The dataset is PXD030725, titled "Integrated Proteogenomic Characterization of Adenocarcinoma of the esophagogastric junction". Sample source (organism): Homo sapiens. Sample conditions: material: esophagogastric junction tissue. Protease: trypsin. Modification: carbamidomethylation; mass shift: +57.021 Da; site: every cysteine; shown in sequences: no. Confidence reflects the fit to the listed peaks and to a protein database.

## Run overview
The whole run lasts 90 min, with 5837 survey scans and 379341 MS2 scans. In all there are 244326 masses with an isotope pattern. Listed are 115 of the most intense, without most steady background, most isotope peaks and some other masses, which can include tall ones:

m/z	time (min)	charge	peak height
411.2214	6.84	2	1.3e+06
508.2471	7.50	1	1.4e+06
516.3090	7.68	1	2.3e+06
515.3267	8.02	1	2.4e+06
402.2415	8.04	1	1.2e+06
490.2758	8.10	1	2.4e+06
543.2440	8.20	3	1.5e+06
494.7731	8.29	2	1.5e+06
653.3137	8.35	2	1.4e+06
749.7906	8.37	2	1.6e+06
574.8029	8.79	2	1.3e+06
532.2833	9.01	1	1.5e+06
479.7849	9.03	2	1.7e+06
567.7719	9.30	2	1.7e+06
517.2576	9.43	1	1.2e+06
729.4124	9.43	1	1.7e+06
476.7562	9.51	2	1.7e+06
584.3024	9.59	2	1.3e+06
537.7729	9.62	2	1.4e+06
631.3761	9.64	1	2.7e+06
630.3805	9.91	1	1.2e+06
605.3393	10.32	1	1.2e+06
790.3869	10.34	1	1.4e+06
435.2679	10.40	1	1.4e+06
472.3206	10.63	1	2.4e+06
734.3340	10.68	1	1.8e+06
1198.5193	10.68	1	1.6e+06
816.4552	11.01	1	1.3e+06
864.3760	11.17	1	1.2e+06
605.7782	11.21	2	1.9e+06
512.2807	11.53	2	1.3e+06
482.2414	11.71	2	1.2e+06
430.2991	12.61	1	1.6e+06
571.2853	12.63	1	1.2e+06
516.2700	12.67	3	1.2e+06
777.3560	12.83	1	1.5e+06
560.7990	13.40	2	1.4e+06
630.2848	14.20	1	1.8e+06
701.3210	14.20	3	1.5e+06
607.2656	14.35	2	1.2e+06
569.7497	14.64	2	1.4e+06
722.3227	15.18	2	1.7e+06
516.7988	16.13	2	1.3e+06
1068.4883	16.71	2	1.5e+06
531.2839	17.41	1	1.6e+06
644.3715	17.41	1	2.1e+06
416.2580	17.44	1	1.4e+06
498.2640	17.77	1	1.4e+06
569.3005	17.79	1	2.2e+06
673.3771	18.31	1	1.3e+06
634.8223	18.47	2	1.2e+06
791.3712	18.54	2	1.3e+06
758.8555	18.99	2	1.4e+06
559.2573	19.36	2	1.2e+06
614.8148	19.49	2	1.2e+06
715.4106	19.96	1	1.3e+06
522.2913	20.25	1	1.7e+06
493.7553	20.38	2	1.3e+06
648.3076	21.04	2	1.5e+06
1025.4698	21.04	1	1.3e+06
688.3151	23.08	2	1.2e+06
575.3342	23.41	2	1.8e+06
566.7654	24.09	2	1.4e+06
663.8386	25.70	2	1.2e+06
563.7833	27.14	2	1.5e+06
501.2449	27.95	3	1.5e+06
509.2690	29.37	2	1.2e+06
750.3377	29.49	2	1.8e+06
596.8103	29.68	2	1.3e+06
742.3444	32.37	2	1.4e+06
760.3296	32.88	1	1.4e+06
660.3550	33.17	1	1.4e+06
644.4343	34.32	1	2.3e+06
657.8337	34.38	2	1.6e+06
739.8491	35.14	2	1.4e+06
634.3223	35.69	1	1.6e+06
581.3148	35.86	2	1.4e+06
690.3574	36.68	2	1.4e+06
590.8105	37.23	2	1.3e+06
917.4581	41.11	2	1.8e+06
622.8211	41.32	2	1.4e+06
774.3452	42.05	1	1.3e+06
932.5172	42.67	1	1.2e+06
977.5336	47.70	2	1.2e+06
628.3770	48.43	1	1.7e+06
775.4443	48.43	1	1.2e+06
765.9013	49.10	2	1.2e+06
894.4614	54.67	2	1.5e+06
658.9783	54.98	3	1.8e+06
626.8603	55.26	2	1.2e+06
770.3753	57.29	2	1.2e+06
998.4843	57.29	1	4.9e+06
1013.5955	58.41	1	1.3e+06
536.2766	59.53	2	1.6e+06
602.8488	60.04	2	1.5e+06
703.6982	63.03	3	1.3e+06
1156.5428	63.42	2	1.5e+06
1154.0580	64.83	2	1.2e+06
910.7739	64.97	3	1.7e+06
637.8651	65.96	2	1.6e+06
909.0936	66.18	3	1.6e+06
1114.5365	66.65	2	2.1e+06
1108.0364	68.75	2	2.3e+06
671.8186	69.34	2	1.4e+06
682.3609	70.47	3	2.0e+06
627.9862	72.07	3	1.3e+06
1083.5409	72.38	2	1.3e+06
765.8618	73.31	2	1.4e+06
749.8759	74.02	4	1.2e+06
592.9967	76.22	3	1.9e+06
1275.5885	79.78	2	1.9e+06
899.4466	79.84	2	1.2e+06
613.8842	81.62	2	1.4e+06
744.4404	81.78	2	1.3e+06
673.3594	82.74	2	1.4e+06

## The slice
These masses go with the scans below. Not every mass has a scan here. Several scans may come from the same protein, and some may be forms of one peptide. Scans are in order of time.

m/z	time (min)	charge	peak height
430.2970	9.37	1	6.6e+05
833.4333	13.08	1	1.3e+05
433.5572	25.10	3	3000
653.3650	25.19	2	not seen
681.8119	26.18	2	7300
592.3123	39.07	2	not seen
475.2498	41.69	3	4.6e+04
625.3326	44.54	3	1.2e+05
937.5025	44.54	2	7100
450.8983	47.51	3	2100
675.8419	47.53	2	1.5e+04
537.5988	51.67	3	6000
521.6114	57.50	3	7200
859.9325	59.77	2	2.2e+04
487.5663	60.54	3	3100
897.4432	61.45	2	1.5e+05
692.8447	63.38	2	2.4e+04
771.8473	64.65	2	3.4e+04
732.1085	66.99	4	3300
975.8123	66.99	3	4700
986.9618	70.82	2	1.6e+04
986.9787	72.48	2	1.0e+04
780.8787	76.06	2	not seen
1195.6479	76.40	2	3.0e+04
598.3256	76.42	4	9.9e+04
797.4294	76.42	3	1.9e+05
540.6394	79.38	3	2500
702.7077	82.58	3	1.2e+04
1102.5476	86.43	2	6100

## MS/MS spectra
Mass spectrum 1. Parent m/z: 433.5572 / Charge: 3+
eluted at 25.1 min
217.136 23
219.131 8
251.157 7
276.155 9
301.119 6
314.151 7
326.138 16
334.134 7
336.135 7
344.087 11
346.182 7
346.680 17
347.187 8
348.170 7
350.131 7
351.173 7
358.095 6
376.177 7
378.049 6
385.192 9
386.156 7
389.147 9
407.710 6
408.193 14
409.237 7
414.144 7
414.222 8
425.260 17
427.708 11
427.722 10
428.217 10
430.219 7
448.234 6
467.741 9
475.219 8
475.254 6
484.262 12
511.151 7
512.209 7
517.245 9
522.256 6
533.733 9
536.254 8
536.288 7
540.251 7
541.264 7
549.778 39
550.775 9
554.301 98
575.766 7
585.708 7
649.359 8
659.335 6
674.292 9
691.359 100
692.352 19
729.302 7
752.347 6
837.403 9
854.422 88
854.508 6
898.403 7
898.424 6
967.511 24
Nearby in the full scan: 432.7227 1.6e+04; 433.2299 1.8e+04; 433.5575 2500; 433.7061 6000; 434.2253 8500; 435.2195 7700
Assigned peaks:
- 425.260: y3 +HLR
- 554.301: y4 +E
- 691.359: y5 +H
- 346.182: y5++
- 854.422: y6 +Y
- 427.722: y6++
- 967.511: y7 +L
- 484.262: y7++
- 549.778: y8++ +M
- 536.288: y4-H2O
- 837.403: y6-NH3
- 475.254: y7-H2O++
- 541.264: y8-NH3++
- 314.151: b3-H2O
- 408.193: internal-MLY
- 517.245: internal-HEHL
Interpretation: SLMLYHEHLR (firm, 99%)
Protein: Nuclear pore complex protein Nup205 (NUP205, Q92621)

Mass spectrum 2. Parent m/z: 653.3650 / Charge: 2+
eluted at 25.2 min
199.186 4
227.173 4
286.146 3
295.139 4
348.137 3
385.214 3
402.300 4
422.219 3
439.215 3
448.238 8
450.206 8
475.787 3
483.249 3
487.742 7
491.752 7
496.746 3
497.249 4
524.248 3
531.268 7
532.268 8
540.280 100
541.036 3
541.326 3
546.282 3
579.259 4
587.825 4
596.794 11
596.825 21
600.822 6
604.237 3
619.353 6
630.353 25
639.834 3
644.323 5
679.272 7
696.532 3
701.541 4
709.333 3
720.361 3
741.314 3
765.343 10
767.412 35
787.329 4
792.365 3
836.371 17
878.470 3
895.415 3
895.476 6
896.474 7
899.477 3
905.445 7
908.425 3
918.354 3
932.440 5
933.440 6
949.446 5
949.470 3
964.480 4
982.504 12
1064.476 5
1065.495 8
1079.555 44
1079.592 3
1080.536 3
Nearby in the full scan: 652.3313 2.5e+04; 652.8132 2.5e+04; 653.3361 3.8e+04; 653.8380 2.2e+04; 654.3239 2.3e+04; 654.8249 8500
Assigned peaks:
- 630.353: y5
- 767.412: y6 +H
- 895.476: y7 +Q
- 448.238: y7++
- 982.504: y8 +S
- 491.752: y8++
- 1079.555: y9 +P
- 540.280: y9++
- 596.825: y10++ +L
- 227.173: b2 +LL
- 905.445: b8
- 964.480: y8-H2O
- 483.249: y8-NH3++
- 531.268: y9-H2O++
- 587.825: y10-H2O++
- 450.206: internal-PSQH
- 679.272: internal-PSQHND
Interpretation: LLPSQHNDIIR (firm, 99%)
Protein: Neutral alpha-glucosidase AB (GANAB, Q14697)

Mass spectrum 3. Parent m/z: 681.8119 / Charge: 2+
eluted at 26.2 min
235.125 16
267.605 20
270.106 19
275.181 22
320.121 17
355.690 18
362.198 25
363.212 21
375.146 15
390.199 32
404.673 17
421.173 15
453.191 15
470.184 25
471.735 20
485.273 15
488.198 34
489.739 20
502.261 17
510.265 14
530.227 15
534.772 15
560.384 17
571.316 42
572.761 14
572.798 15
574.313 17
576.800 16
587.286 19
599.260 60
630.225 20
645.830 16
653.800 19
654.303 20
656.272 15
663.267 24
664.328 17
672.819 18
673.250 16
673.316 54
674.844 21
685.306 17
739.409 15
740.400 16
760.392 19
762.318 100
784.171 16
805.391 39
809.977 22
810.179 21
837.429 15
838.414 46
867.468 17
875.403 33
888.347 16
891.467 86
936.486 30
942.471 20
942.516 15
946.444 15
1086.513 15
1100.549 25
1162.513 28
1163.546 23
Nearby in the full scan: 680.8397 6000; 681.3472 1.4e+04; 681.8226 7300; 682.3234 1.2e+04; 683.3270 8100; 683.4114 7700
Assigned peaks:
- 362.198: y3 +SQK
- 805.391: y7
- 942.471: y8 +H
- 471.735: y8++
- 320.121: b3 +GDF
- 421.173: b4 +T
- 673.250: b6 +HD
- 888.347: b8 +QS
- 587.286: y10-NH3++
- 672.819: precursor-H2O++
- 673.316: precursor-NH3++
Interpretation: GDFTHDQSISQK (firm, 98%)
Protein: Nuclear pore complex protein Nup205 (NUP205, Q92621)

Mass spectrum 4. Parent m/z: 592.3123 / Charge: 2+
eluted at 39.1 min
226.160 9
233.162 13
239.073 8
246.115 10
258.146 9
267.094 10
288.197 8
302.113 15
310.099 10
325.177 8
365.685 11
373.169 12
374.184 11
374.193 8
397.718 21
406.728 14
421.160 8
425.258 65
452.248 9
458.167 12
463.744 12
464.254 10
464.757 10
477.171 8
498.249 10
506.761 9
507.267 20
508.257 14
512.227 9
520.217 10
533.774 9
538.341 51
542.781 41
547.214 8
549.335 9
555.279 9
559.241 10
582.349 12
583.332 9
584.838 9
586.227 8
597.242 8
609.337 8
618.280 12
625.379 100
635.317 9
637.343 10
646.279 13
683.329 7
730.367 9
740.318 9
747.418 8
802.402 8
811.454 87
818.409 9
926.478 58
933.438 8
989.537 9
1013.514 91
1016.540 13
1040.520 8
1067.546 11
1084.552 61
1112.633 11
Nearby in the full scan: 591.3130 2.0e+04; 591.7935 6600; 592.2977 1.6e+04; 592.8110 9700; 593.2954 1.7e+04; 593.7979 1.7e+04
Assigned peaks:
- 425.258: y3 +HLR
- 538.341: y4 +I
- 625.379: y5 +S
- 811.454: y6 +W
- 926.478: y7 +D
- 463.744: y7++
- 1013.514: y8 +S
- 507.267: y8++
- 1084.552: y9 +A
- 542.781: y9++
- 258.146: b3 +VAS
- 373.169: b4 +D
- 559.241: b5 +W
- 646.279: b6 +S
- 397.718: y6-NH3++
- 498.249: y8-H2O++
- 1067.546: y9-NH3
- 533.774: y9-H2O++
- 302.113: internal-DW
Interpretation: VASDWSIHLR (firm, 99%)
Protein: Neutral alpha-glucosidase AB (GANAB, Q14697)

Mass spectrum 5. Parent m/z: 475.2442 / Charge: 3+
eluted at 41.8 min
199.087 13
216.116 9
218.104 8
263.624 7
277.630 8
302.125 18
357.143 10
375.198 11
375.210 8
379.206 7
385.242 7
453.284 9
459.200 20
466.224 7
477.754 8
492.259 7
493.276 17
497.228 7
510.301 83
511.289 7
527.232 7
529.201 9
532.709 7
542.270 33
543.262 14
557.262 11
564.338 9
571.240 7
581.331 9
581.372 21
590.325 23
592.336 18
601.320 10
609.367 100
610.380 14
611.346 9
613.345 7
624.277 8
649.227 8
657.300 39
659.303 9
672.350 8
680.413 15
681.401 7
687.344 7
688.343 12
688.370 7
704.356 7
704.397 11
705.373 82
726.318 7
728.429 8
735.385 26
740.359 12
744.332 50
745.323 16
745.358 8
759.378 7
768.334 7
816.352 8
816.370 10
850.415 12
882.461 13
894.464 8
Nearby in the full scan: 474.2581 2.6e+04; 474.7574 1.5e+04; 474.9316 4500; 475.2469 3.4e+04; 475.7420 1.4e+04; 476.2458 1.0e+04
Assigned peaks:
- 542.270: y4
- 657.300: y5 +D
- 744.332: y6 +S
- 510.301: b5
- 609.367: b6 +V
- 680.413: b7 +A
- 882.461: b9 +SD
- 726.318: y6-H2O
- 493.276: b5-NH3
- 592.336: b6-NH3
- 581.372: a6
Interpretation: KPGINVASDWSIH (good, 90%)
Protein: Neutral alpha-glucosidase AB (GANAB, Q14697)

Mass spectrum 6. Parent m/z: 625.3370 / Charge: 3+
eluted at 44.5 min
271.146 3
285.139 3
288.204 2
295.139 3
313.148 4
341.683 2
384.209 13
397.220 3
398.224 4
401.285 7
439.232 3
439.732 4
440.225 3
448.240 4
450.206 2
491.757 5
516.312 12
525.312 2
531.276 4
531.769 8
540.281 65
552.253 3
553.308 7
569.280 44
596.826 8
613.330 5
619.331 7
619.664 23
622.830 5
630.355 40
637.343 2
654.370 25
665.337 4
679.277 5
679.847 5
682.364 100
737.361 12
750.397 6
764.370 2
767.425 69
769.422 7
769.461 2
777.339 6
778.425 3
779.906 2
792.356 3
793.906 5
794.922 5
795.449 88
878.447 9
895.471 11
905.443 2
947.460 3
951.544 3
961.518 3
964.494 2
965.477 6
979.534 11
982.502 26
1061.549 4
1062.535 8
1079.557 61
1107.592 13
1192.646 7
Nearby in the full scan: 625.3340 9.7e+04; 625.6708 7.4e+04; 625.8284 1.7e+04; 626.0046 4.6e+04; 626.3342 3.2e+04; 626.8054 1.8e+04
Relative to scan 2, the neutral mass is about 568.27 Da heavier. Shared peaks include scan 2's y5, y7, y7++, y8, y8++, y9, y9++ and y10++. Moved by the same mass: scan 2's b2 to 795.449 (b6 here).
Assigned peaks:
- 288.204: y2 +IR
- 401.285: y3 +I
- 516.312: y4 +D
- 630.355: y5 +N
- 384.209: y6++ +H
- 895.471: y7 +Q
- 448.240: y7++
- 982.502: y8 +S
- 491.757: y8++
- 1079.557: y9 +P
- 540.281: y9++
- 1192.646: y10 +L
- 596.826: y10++
- 794.922: y13++ +PWL
- 569.280: b4
- 682.364: b5 +L
- 341.683: b5++
- 795.449: b6 +L
- 398.224: b6++
- 979.534: b8 +PS
- 1107.592: b9 +Q
- 622.830: b10++ +H
- 679.847: b11++ +N
- 737.361: b12++ +D
- 793.906: b13++ +I
- 613.330: y5-NH3
- 878.447: y7-NH3
- 439.232: y7-H2O++
- 439.732: y7-NH3++
- 964.494: y8-H2O
- 965.477: y8-NH3
- 1061.549: y9-H2O
- 1062.535: y9-NH3
- 531.276: y9-H2O++
- 531.769: y9-NH3++
- 552.253: b4-NH3
- 665.337: b5-NH3
- 778.425: b6-NH3
- 961.518: b8-H2O
- 654.370: a5
- 951.544: a8
- 619.331: precursor-H2O+++
- 619.664: precursor-NH3+++
- 295.139: internal-PSQ-H2O
- 313.148: internal-PSQ
- 397.220: internal-PWL
- 450.206: internal-PSQH
- 679.277: internal-PSQHND
Interpretation: REPWLLPSQHNDIIR (firm, 99%)
Protein: Neutral alpha-glucosidase AB (GANAB, Q14697)

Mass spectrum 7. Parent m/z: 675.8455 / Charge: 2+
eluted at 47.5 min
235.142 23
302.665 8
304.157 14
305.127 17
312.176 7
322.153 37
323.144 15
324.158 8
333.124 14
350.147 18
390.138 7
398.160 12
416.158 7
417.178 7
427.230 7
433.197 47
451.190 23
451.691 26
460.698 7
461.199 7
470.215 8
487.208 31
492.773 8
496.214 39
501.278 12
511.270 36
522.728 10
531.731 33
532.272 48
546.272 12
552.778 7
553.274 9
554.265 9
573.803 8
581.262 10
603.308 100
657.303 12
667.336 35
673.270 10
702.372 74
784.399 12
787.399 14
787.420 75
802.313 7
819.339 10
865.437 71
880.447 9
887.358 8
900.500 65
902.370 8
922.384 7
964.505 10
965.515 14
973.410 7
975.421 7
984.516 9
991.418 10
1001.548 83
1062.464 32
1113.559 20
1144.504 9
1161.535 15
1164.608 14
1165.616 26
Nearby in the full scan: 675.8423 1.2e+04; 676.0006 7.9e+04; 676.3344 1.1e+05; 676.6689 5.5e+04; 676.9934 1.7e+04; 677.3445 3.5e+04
Assigned peaks:
- 312.176: y2 +HR
- 511.270: y4 +QA
- 787.420: y6 +LY
- 900.500: y7 +L
- 1001.548: y8 +T
- 501.278: y8++
- 1164.608: y9 +Y
- 350.147: b2 +WY
- 451.190: b3 +T
- 657.303: y5-NH3
- 984.516: y8-NH3
- 573.803: y9-H2O++
- 546.272: b4-H2O
- 322.153: a2
- 667.336: precursor-NH3++
Interpretation: WYTLLYQAHR (firm, 99%)
Protein: Neutral alpha-glucosidase AB (GANAB, Q14697)

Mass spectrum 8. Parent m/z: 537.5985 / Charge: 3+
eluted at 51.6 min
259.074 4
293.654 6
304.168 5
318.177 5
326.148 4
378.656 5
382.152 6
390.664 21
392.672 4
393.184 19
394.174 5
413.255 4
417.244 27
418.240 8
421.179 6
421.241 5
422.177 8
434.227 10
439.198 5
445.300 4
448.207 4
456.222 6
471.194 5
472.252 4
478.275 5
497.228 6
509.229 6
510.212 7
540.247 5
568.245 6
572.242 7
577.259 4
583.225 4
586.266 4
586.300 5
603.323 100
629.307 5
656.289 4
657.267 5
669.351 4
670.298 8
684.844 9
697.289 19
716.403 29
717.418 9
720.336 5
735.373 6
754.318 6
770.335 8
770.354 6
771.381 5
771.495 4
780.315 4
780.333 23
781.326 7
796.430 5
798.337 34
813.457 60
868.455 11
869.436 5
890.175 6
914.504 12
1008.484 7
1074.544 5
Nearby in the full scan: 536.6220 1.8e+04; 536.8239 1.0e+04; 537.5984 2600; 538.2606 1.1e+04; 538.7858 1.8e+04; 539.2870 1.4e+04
Assigned peaks:
- 417.244: y3 +IER
- 603.323: y4 +W
- 716.403: y5 +I
- 813.457: y6 +P
- 914.504: y7 +T
- 421.179: b4
- 568.245: b5 +F
- 697.289: b6 +E
- 798.337: b7 +T
- 1008.484: b9 +PI
- 586.300: y4-NH3
- 293.654: y4-NH3++
- 796.430: y6-NH3
- 780.333: b7-H2O
- 390.664: b7-H2O++
- 439.198: b8-H2O++
- 393.184: a4
- 413.255: internal-IWI
- 471.194: internal-EGHF
Interpretation: PEGHFETPIWIER (firm, 99%)
Protein: Neutral alpha-glucosidase AB (GANAB, Q14697)

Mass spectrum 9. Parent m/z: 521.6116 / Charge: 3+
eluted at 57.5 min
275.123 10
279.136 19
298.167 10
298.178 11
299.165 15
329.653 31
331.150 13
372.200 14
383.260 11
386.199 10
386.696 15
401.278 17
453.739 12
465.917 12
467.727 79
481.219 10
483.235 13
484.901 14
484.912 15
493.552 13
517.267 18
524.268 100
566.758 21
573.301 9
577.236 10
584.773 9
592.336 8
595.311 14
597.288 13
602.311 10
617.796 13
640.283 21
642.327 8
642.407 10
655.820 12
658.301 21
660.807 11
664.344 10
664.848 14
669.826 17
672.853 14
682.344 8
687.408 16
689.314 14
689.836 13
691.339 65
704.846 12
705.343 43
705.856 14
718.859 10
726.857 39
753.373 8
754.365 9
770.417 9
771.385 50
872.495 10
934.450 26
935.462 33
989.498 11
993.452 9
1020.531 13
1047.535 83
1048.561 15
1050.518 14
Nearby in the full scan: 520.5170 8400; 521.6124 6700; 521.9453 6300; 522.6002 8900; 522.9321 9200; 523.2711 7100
Assigned peaks:
- 275.123: b2 +HH
- 658.301: b6
- 329.653: b6++
- 771.385: b7 +L
- 386.199: b7++
- 934.450: b8 +Y
- 467.727: b8++
- 1047.535: b9 +L
- 524.268: b9++
- 672.853: b12++ +PVT
- 640.283: b6-H2O
- 753.373: b7-H2O
- 754.365: b7-NH3
- 664.344: b12-NH3++
- 664.848: b12-NH3++ M+1
Interpretation: HHGPQTLYLPVTLS (firm, 99%)
Protein: Neutral alpha-glucosidase AB (GANAB, Q14697)

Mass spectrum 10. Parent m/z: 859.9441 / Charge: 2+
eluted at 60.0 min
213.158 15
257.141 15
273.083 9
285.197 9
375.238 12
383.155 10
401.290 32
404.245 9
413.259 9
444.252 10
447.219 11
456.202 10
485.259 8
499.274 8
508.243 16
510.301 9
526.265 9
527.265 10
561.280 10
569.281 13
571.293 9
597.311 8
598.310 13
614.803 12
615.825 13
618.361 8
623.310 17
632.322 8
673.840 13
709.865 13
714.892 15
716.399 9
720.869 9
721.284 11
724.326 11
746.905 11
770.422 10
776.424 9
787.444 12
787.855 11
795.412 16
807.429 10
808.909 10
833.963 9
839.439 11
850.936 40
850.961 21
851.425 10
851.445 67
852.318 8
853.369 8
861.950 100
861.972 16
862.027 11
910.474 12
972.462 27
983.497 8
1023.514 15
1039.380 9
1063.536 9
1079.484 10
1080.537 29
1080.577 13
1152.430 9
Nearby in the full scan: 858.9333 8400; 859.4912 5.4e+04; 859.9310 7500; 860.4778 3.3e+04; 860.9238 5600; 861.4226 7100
Assigned peaks:
- 401.290: y3 +IIR
- 983.497: y8
- 1080.537: y9 +P
- 597.311: y10++ +L
- 746.905: y12++ +WL
- 795.412: y13++ +P
- 526.265: b4
- 1063.536: y9-NH3
- 850.936: precursor-H2O++
- 851.425: precursor-NH3++
- 851.445: precursor-H2O++ M+1
Interpretation: EPWLLPSQHN[Deamidated]DIIR (speculative, 35%); or EPWLLPSQ[Deamidated]HNDIIR (speculative, 10%)
Protein: Neutral alpha-glucosidase AB (GANAB, Q14697), if the peptide is right

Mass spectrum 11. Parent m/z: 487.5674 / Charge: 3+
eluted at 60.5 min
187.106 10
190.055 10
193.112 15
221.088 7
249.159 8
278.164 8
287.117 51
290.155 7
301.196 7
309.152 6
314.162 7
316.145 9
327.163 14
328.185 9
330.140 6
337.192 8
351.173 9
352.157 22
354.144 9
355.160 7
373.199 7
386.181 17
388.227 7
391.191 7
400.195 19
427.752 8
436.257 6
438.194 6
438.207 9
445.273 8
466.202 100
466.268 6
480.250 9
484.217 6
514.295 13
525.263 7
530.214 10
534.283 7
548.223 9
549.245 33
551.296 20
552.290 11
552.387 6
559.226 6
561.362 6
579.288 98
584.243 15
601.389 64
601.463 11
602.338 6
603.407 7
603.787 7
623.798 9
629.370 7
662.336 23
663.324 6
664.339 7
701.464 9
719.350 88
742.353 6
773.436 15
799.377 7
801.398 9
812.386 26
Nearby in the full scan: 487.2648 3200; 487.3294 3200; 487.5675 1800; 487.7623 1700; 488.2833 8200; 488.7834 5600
Assigned peaks:
- 287.117: y2 +HM
- 386.181: y3 +V
- 549.245: y4 +Y
- 662.336: y5 +L
- 719.350: y6 +G
- 623.798: y10++
- 352.157: b3 +DVH
- 466.202: b4 +N
- 579.288: b5 +I
- 742.353: b6 +Y
- 799.377: b7 +G
- 400.195: b7++
- 391.191: b7-H2O++
- 187.106: a2
- 438.207: a4
- 551.296: a5
Interpretation: DVHNIYGLYVHM (firm, 99%)
Protein: Neutral alpha-glucosidase AB (GANAB, Q14697)

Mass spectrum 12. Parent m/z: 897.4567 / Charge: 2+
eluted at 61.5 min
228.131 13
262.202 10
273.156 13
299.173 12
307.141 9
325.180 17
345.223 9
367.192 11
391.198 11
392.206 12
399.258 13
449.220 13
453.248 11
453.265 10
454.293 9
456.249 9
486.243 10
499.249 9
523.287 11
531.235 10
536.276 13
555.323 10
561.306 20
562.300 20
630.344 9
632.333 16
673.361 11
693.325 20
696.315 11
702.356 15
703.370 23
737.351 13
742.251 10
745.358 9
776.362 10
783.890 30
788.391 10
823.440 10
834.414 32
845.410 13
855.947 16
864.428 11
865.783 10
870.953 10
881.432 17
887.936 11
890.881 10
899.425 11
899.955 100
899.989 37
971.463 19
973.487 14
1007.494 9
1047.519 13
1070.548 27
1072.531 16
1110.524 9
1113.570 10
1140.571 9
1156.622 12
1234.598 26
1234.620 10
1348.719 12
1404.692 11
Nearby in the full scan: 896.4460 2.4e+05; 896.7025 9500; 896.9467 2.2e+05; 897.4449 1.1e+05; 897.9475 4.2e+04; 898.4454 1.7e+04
Assigned peaks:
- 345.223: y3 +GLR
- 632.333: y6 +TAD
- 703.370: y7 +A
- 834.414: y8 +M
- 971.463: y9 +H
- 486.243: y9++
- 1070.548: y10 +V
- 702.356: y13++ +GLY
- 783.890: y14++ +Y
- 228.131: b2 +NI
- 391.198: b3 +Y
- 561.306: b5 +GL
- 823.440: b7 +YV
- 531.235: internal-YVHM
Interpretation: NIYGLYVHMATADGLR (firm, 99%)
Protein: Neutral alpha-glucosidase AB (GANAB, Q14697)

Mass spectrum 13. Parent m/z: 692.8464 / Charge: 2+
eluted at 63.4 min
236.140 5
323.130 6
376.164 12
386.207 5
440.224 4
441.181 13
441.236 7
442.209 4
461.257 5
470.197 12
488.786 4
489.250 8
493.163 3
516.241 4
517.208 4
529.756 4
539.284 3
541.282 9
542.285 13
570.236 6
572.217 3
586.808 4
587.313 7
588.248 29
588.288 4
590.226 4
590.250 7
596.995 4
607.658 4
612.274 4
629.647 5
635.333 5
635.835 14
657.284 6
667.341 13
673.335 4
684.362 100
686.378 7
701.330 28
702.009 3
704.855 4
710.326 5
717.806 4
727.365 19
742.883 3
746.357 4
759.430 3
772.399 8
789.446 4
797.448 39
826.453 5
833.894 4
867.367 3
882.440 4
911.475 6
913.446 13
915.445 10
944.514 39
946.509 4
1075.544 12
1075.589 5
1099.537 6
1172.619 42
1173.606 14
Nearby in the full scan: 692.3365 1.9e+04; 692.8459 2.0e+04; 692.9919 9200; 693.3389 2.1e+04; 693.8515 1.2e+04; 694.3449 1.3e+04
Assigned peaks:
- 587.313: y5
- 684.362: y6 +P
- 797.448: y7 +I
- 944.514: y8 +F
- 1075.544: y9 +M
- 1172.619: y10 +P
- 586.808: y10++
- 635.333: y11++ +P
- 441.181: b4
- 588.248: b5 +F
- 701.330: b6 +I
- 667.341: y6-NH3
- 570.236: b5-H2O
- 673.335: a6
- 489.250: internal-PMFI
Interpretation: DPPMFIPTPVDR (firm, 99%)
Protein: Nuclear pore complex protein Nup205 (NUP205, Q92621)

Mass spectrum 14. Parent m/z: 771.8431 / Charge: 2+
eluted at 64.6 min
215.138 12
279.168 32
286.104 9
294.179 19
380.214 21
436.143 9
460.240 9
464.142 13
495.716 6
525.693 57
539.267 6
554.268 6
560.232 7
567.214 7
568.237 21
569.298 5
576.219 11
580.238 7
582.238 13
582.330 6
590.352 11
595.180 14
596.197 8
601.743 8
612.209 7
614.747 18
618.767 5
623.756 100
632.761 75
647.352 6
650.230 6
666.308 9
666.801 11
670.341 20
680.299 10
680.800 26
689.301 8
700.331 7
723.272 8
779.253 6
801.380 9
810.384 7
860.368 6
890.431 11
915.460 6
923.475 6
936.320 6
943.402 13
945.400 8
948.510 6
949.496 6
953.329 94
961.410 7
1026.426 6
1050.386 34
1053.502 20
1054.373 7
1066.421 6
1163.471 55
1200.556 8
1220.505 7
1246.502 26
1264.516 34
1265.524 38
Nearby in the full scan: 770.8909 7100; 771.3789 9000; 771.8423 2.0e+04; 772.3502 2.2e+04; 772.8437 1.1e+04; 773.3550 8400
Assigned peaks:
- 279.168: y2 +LF
- 380.214: y3 +T
- 590.352: y5 +PI
- 948.510: y8 +KDD
- 464.142: b4
- 595.180: b5 +M
- 723.272: b6 +K
- 953.329: b8 +DD
- 1050.386: b9 +P
- 525.693: b9++
- 1163.471: b10 +I
- 582.238: b10++
- 1264.516: b11 +T
- 632.761: b11++
- 689.301: b12++ +L
- 286.104: b3-H2O
- 1246.502: b11-H2O
- 623.756: b11-H2O++
- 680.299: b12-H2O++
- 680.800: b12-NH3++
- 215.138: internal-IT
- 1265.524: b11 M+1
Interpretation: SSECMKDDPITLF (firm, 99%)
Protein: Neutral alpha-glucosidase AB (GANAB, Q14697)

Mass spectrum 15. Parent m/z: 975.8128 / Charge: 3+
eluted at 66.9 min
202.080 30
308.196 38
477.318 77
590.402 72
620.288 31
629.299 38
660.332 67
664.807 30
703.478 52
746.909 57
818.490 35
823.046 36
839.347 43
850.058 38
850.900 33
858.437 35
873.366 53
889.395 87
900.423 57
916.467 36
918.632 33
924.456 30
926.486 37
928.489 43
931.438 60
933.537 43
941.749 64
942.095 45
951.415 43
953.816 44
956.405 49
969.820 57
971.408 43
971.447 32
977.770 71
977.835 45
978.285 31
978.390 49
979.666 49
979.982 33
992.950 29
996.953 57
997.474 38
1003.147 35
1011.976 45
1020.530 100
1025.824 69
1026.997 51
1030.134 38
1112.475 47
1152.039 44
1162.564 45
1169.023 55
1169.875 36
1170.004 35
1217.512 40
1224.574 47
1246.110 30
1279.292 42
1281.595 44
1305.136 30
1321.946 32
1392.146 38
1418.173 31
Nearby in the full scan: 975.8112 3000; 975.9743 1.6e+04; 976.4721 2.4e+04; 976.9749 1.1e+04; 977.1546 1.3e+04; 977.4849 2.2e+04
Assigned peaks:
- 889.395: y8
- 931.438: y17++
- 996.953: y18++ +M
- 1281.595: y23++
- 900.423: y24+++ +H
- 477.318: b4
- 590.402: b5 +L
- 703.478: b6 +L
- 933.537: b8 +DD
- 1246.110: b23-NH3++
- 969.820: precursor-H2O+++
Interpretation: LLHLLLDDMPVKPYSDGEGGIEDENR (good, 90%)
Protein: Nuclear pore complex protein Nup205 (NUP205, Q92621)

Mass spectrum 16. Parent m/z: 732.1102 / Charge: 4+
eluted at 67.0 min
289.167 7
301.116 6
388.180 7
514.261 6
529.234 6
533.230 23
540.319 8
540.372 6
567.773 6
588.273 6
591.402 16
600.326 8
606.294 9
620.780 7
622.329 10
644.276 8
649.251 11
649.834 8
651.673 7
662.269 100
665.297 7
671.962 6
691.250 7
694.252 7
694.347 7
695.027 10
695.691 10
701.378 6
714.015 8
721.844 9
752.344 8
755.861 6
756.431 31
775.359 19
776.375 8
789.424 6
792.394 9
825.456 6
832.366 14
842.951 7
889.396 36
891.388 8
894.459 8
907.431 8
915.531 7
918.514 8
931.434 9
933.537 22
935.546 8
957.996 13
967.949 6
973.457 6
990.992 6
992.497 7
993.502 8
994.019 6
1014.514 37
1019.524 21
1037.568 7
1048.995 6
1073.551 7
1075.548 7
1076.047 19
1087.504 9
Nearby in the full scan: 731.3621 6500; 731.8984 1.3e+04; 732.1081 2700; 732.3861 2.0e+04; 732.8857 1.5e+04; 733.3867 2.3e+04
The same neutral mass as scan 15, at another charge and at about the same time. Shared peaks include scan 15's b8, y8 and y17++.
Assigned peaks:
- 289.167: y2 +NR
- 533.230: y4 +DE
- 662.269: y5 +E
- 775.359: y6 +I
- 388.180: y6++
- 832.366: y7 +G
- 889.396: y8 +G
- 931.434: y17++
- 933.537: b8
- 1076.047: b20++
- 644.276: y5-H2O
- 529.234: y10-H2O++
- 915.531: b8-H2O
- 301.116: internal-GEGG
Interpretation: LLHLLLDDMPVKPYSDGEGGIEDENR (good, 90%)
Protein: Nuclear pore complex protein Nup205 (NUP205, Q92621)

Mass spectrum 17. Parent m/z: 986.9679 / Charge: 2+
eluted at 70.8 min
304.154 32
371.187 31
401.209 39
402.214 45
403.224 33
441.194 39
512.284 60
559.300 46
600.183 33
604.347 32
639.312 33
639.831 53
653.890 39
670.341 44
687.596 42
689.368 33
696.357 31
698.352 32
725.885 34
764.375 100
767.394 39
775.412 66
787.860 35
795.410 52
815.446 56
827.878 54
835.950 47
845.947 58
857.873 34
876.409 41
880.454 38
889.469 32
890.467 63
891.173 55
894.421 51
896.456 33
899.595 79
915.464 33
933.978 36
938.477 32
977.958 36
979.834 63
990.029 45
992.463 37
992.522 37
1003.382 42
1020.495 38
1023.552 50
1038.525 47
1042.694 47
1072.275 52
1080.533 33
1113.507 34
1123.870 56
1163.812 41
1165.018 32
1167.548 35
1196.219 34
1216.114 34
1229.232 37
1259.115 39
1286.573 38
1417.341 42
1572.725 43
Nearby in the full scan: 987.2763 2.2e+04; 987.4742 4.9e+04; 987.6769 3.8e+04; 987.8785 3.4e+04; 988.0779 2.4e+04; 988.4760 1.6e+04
Assigned peaks: nothing assigned
Interpretation: none found

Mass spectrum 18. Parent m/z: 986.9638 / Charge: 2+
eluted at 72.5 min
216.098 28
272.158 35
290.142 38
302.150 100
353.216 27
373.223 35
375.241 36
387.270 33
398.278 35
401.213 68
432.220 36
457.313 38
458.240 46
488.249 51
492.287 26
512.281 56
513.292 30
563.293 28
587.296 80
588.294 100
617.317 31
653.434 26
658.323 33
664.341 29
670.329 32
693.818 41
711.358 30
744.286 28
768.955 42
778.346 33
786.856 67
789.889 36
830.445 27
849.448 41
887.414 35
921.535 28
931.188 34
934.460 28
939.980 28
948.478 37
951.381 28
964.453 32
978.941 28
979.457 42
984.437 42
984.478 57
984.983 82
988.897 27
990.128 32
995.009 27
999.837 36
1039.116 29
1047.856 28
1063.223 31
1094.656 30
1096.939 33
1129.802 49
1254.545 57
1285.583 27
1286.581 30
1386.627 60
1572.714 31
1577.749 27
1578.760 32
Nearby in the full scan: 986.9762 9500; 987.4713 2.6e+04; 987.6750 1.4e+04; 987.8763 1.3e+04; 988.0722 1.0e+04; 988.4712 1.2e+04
Assigned peaks:
- 512.281: y4
- 1285.583: y11
- 1386.627: y12 +T
- 693.818: y12++
- 1572.714: y13 +W
- 786.856: y13++
- 302.150: b3 +[Delta:H(2)C(2)]-FGA
- 401.213: b4 +V
- 587.296: b5 +W
- 778.346: y13-NH3++
- 670.329: b6-H2O
- 373.223: a4
- 458.240: internal-AVWT
- 1286.581: y11 M+1
Interpretation: [Delta:H(2)C(2)]-FGAVWTGDNTAEWDHLK (speculative, 35%)
Protein: Neutral alpha-glucosidase AB (GANAB, Q14697), if the peptide is right

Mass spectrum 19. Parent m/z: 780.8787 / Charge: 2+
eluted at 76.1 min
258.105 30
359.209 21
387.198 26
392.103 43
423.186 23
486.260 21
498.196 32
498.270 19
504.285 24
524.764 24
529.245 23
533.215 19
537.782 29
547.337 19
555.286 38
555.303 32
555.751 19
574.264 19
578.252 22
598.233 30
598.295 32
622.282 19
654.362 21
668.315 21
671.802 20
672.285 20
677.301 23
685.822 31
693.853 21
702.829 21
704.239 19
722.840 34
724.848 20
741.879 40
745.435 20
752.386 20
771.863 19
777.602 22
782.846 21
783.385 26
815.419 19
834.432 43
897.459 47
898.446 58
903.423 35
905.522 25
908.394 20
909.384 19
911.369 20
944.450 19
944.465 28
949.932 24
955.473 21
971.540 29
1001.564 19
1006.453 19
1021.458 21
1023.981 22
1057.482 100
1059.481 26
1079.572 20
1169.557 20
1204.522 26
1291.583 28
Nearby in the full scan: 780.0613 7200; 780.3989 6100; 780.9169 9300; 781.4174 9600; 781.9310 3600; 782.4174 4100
Assigned peaks:
- 498.270: y4
- 555.286: y5 +G
- 654.362: y6 +V
- 897.459: y9 +GAD
- 1057.482: y10 +C
- 529.245: y10++
- 1204.522: y11 +F
- 1291.583: y12 +S
- 702.829: y13++ +L
- 504.285: b5
- 1006.453: b10
- 722.840: y14-NH3++
- 771.863: precursor-H2O++
Interpretation: VGLSFCGADVGGFFK (firm, 99%)
Protein: Neutral alpha-glucosidase AB (GANAB, Q14697)

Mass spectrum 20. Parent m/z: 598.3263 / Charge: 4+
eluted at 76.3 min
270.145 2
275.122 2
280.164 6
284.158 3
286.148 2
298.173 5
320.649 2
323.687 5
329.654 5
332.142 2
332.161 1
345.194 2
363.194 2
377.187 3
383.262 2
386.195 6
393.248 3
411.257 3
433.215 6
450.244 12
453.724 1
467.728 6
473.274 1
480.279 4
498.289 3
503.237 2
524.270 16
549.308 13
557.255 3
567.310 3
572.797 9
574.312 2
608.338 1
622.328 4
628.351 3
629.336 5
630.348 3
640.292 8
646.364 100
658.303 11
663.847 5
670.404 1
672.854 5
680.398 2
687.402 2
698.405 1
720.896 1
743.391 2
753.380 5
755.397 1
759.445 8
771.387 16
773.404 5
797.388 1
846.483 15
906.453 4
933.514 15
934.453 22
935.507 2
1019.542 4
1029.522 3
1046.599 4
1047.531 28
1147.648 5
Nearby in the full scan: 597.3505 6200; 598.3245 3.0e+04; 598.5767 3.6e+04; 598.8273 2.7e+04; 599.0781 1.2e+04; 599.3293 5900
Compared with scan 9, this peptide measures about 827.46 Da heavier. Shared peaks include scan 9's b6++, b7, b7++, b8, b8++, b9, b9++ and b12++.
Assigned peaks:
- 450.244: y3 +FQR
- 549.308: y4 +V
- 646.364: y5 +P
- 323.687: y5++
- 759.445: y6 +I
- 846.483: y7 +S
- 933.514: y8 +S
- 1046.599: y9 +L
- 1147.648: y10 +T
- 275.122: b2 +HH
- 332.142: b3 +G
- 557.255: b5 +PQ
- 658.303: b6 +T
- 329.654: b6++
- 771.387: b7 +L
- 386.195: b7++
- 934.453: b8 +Y
- 467.728: b8++
- 1047.531: b9 +L
- 524.270: b9++
- 572.797: b10++ +P
- 622.328: b11++ +V
- 672.854: b12++ +T
- 286.148: y2-NH3
- 433.215: y3-NH3
- 629.336: y5-NH3
- 640.292: b6-H2O
- 320.649: b6-H2O++
- 753.380: b7-H2O
- 377.187: b7-H2O++
- 1029.522: b9-H2O
- 663.847: b12-H2O++
- 743.391: a7
- 906.453: a8
- 1019.542: a9
- 280.164: internal-PVT-H2O
- 298.173: internal-PVT
- 411.257: internal-LPVT
- 473.274: internal-YLPV
- 498.289: internal-PVTLS
Interpretation: HHGPQTLYLPVTLSSIPVFQR (firm, 99%)
Protein: Neutral alpha-glucosidase AB (GANAB, Q14697)

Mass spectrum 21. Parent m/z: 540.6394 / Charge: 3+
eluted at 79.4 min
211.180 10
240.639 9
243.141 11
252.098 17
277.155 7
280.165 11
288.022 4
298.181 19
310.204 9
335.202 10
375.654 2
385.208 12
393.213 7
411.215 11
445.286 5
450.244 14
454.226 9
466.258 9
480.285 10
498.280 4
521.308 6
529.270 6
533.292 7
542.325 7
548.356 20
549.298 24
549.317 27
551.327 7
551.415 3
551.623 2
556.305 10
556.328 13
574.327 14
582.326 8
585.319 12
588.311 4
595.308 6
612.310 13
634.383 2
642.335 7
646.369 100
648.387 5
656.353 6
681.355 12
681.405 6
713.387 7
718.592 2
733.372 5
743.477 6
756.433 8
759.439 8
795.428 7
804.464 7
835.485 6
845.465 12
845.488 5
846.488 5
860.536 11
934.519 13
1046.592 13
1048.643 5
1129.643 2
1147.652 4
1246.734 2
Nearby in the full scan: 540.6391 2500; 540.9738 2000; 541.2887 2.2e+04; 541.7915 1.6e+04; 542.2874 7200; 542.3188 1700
Against scan 20, the neutral mass is about 770.38 Da lighter. Recurring here: that scan's y3, y4, y5, y7, y9 and y10. Shifted by that mass: that scan's b9 to 277.155 (b2 here).
Assigned peaks:
- 450.244: y3 +FQR
- 549.317: y4 +V
- 646.369: y5 +P
- 846.488: y7 +SI
- 1046.592: y9 +LS
- 1147.652: y10 +T
- 1246.734: y11 +V
- 277.155: b2 +YL
- 574.327: b5 +PVT
- 1129.643: y10-H2O
- 556.305: b5-H2O
- 756.433: b7-H2O
- 385.208: internal-SSIP
Interpretation: YLPVTLSSIPVFQR (firm, 99%)
Protein: Neutral alpha-glucosidase AB (GANAB, Q14697)

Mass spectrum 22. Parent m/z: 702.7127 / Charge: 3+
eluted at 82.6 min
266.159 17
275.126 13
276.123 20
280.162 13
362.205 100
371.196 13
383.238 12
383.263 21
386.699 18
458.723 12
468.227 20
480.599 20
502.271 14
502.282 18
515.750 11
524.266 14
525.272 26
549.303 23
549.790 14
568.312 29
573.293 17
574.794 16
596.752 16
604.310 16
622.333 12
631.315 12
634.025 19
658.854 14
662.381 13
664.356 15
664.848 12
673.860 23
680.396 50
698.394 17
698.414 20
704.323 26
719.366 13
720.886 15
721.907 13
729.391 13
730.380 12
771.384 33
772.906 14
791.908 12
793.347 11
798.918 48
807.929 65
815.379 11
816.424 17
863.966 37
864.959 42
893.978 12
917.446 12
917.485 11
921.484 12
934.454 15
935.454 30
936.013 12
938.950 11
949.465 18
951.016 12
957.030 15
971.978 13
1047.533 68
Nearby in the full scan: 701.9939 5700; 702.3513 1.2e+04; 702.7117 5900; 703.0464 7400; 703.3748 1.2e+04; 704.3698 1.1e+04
Against scan 20, this peptide measures about 284.16 Da lighter. The peaks in common include that scan's b2, b7, b8, b9, b9++ and b11++. Shifted by that mass: scan 20's y5 to 362.205 (y3 here).
Assigned peaks:
- 362.205: y3 +PVF
- 275.126: b2 +HH
- 771.384: b7
- 934.454: b8 +Y
- 1047.533: b9 +L
- 524.266: b9++
- 622.333: b11++ +PV
- 729.391: b13++ +TL
- 772.906: b14++ +S
- 816.424: b15++ +S
- 921.484: b17++ +IP
- 458.723: b8-H2O++
- 515.750: b9-NH3++
- 720.886: b13-NH3++
- 863.966: b16-H2O++
Interpretation: HHGPQTLYLPVTLSSIPVF (firm, 99%)
Protein: Neutral alpha-glucosidase AB (GANAB, Q14697)

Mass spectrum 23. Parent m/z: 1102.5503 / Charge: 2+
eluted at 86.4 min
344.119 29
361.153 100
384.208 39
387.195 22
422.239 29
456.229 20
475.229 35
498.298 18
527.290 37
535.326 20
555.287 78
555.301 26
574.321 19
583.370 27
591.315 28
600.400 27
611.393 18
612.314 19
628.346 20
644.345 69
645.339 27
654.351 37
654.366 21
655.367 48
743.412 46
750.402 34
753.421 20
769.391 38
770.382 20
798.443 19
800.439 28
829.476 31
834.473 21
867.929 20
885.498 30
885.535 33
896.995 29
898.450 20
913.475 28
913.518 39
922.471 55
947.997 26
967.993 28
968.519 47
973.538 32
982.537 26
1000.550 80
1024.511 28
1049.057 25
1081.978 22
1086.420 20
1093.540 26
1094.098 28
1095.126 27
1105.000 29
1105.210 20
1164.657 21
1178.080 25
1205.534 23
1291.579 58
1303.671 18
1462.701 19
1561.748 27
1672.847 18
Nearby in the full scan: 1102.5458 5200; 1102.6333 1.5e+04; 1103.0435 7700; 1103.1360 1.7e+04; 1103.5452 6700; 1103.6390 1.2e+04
Compared with scan 19, the neutral mass is about 643.34 Da heavier. The peaks in common include scan 19's y5, y6 and y12.
Assigned peaks:
- 555.287: y5
- 654.366: y6 +V
- 769.391: y7 +D
- 1291.579: y12
- 922.471: y18++
- 361.153: b3 +CLS
- 644.345: b6 +LGL
- 743.412: b7 +V
- 800.439: b8 +G
- 913.518: b9 +L
- 1000.550: b10 +S
- 913.475: y18-H2O++
- 456.229: b4-H2O
- 982.537: b10-H2O
- 1093.540: precursor-H2O++
Interpretation: CLSLGLVGLSFCGADVGGFFK (good, 90%)
Protein: Neutral alpha-glucosidase AB (GANAB, Q14697)

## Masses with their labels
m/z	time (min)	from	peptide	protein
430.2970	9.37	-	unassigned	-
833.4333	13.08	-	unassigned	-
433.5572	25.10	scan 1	SLMLYHEHLR	NUP205
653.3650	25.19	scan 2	LLPSQHNDIIR	GANAB
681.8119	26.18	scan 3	GDFTHDQSISQK	NUP205
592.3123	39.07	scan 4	VASDWSIHLR	GANAB
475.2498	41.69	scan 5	KPGINVASDWSIH	GANAB
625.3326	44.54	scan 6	REPWLLPSQHNDIIR	GANAB
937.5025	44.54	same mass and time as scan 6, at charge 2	REPWLLPSQHNDIIR	GANAB
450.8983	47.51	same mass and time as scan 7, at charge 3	WYTLLYQAHR	GANAB
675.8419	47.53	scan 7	WYTLLYQAHR	GANAB
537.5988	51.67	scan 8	PEGHFETPIWIER	GANAB
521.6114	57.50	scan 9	HHGPQTLYLPVTLS	GANAB
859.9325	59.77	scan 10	EPWLLPSQHN[Deamidated]DIIR (only a guess)	GANAB, if the peptide is right
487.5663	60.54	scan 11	DVHNIYGLYVHM	GANAB
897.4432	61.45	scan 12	NIYGLYVHMATADGLR	GANAB
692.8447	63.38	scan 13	DPPMFIPTPVDR	NUP205
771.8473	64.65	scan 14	SSECMKDDPITLF	GANAB
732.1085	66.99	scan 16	LLHLLLDDMPVKPYSDGEGGIEDENR	NUP205
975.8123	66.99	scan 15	LLHLLLDDMPVKPYSDGEGGIEDENR	NUP205
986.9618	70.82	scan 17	unassigned	-
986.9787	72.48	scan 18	[Delta:H(2)C(2)]-FGAVWTGDNTAEWDHLK (only a guess)	GANAB, if the peptide is right
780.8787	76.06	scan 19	VGLSFCGADVGGFFK	GANAB
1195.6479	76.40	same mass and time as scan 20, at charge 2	HHGPQTLYLPVTLSSIPVFQR	GANAB
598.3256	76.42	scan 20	HHGPQTLYLPVTLSSIPVFQR	GANAB
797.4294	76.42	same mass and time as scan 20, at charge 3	HHGPQTLYLPVTLSSIPVFQR	GANAB
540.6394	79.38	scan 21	YLPVTLSSIPVFQR	GANAB
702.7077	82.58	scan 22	HHGPQTLYLPVTLSSIPVF	GANAB
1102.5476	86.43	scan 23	CLSLGLVGLSFCGADVGGFFK	GANAB

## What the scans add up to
- Scans 1, 3, 13, 15 and 16: 4 peptides of Nuclear pore complex protein Nup205 (NUP205, Q92621). These scans cover residues 561-570, 935-946, 1139-1164 and 1604-1615 of its 2012 residues.
- Scans 2, 4, 5, 6, 7, 8, 9, 11, 12, 14, 19, 20, 21, 22 and 23: 15 peptides of Neutral alpha-glucosidase AB (GANAB, Q14697). These scans cover residues 570-588, 633-653, 684-698, 711-720, 785-805, 819-831, 879-891 and 930-944 of its 944 residues. Scans 10 and 18 may belong here too.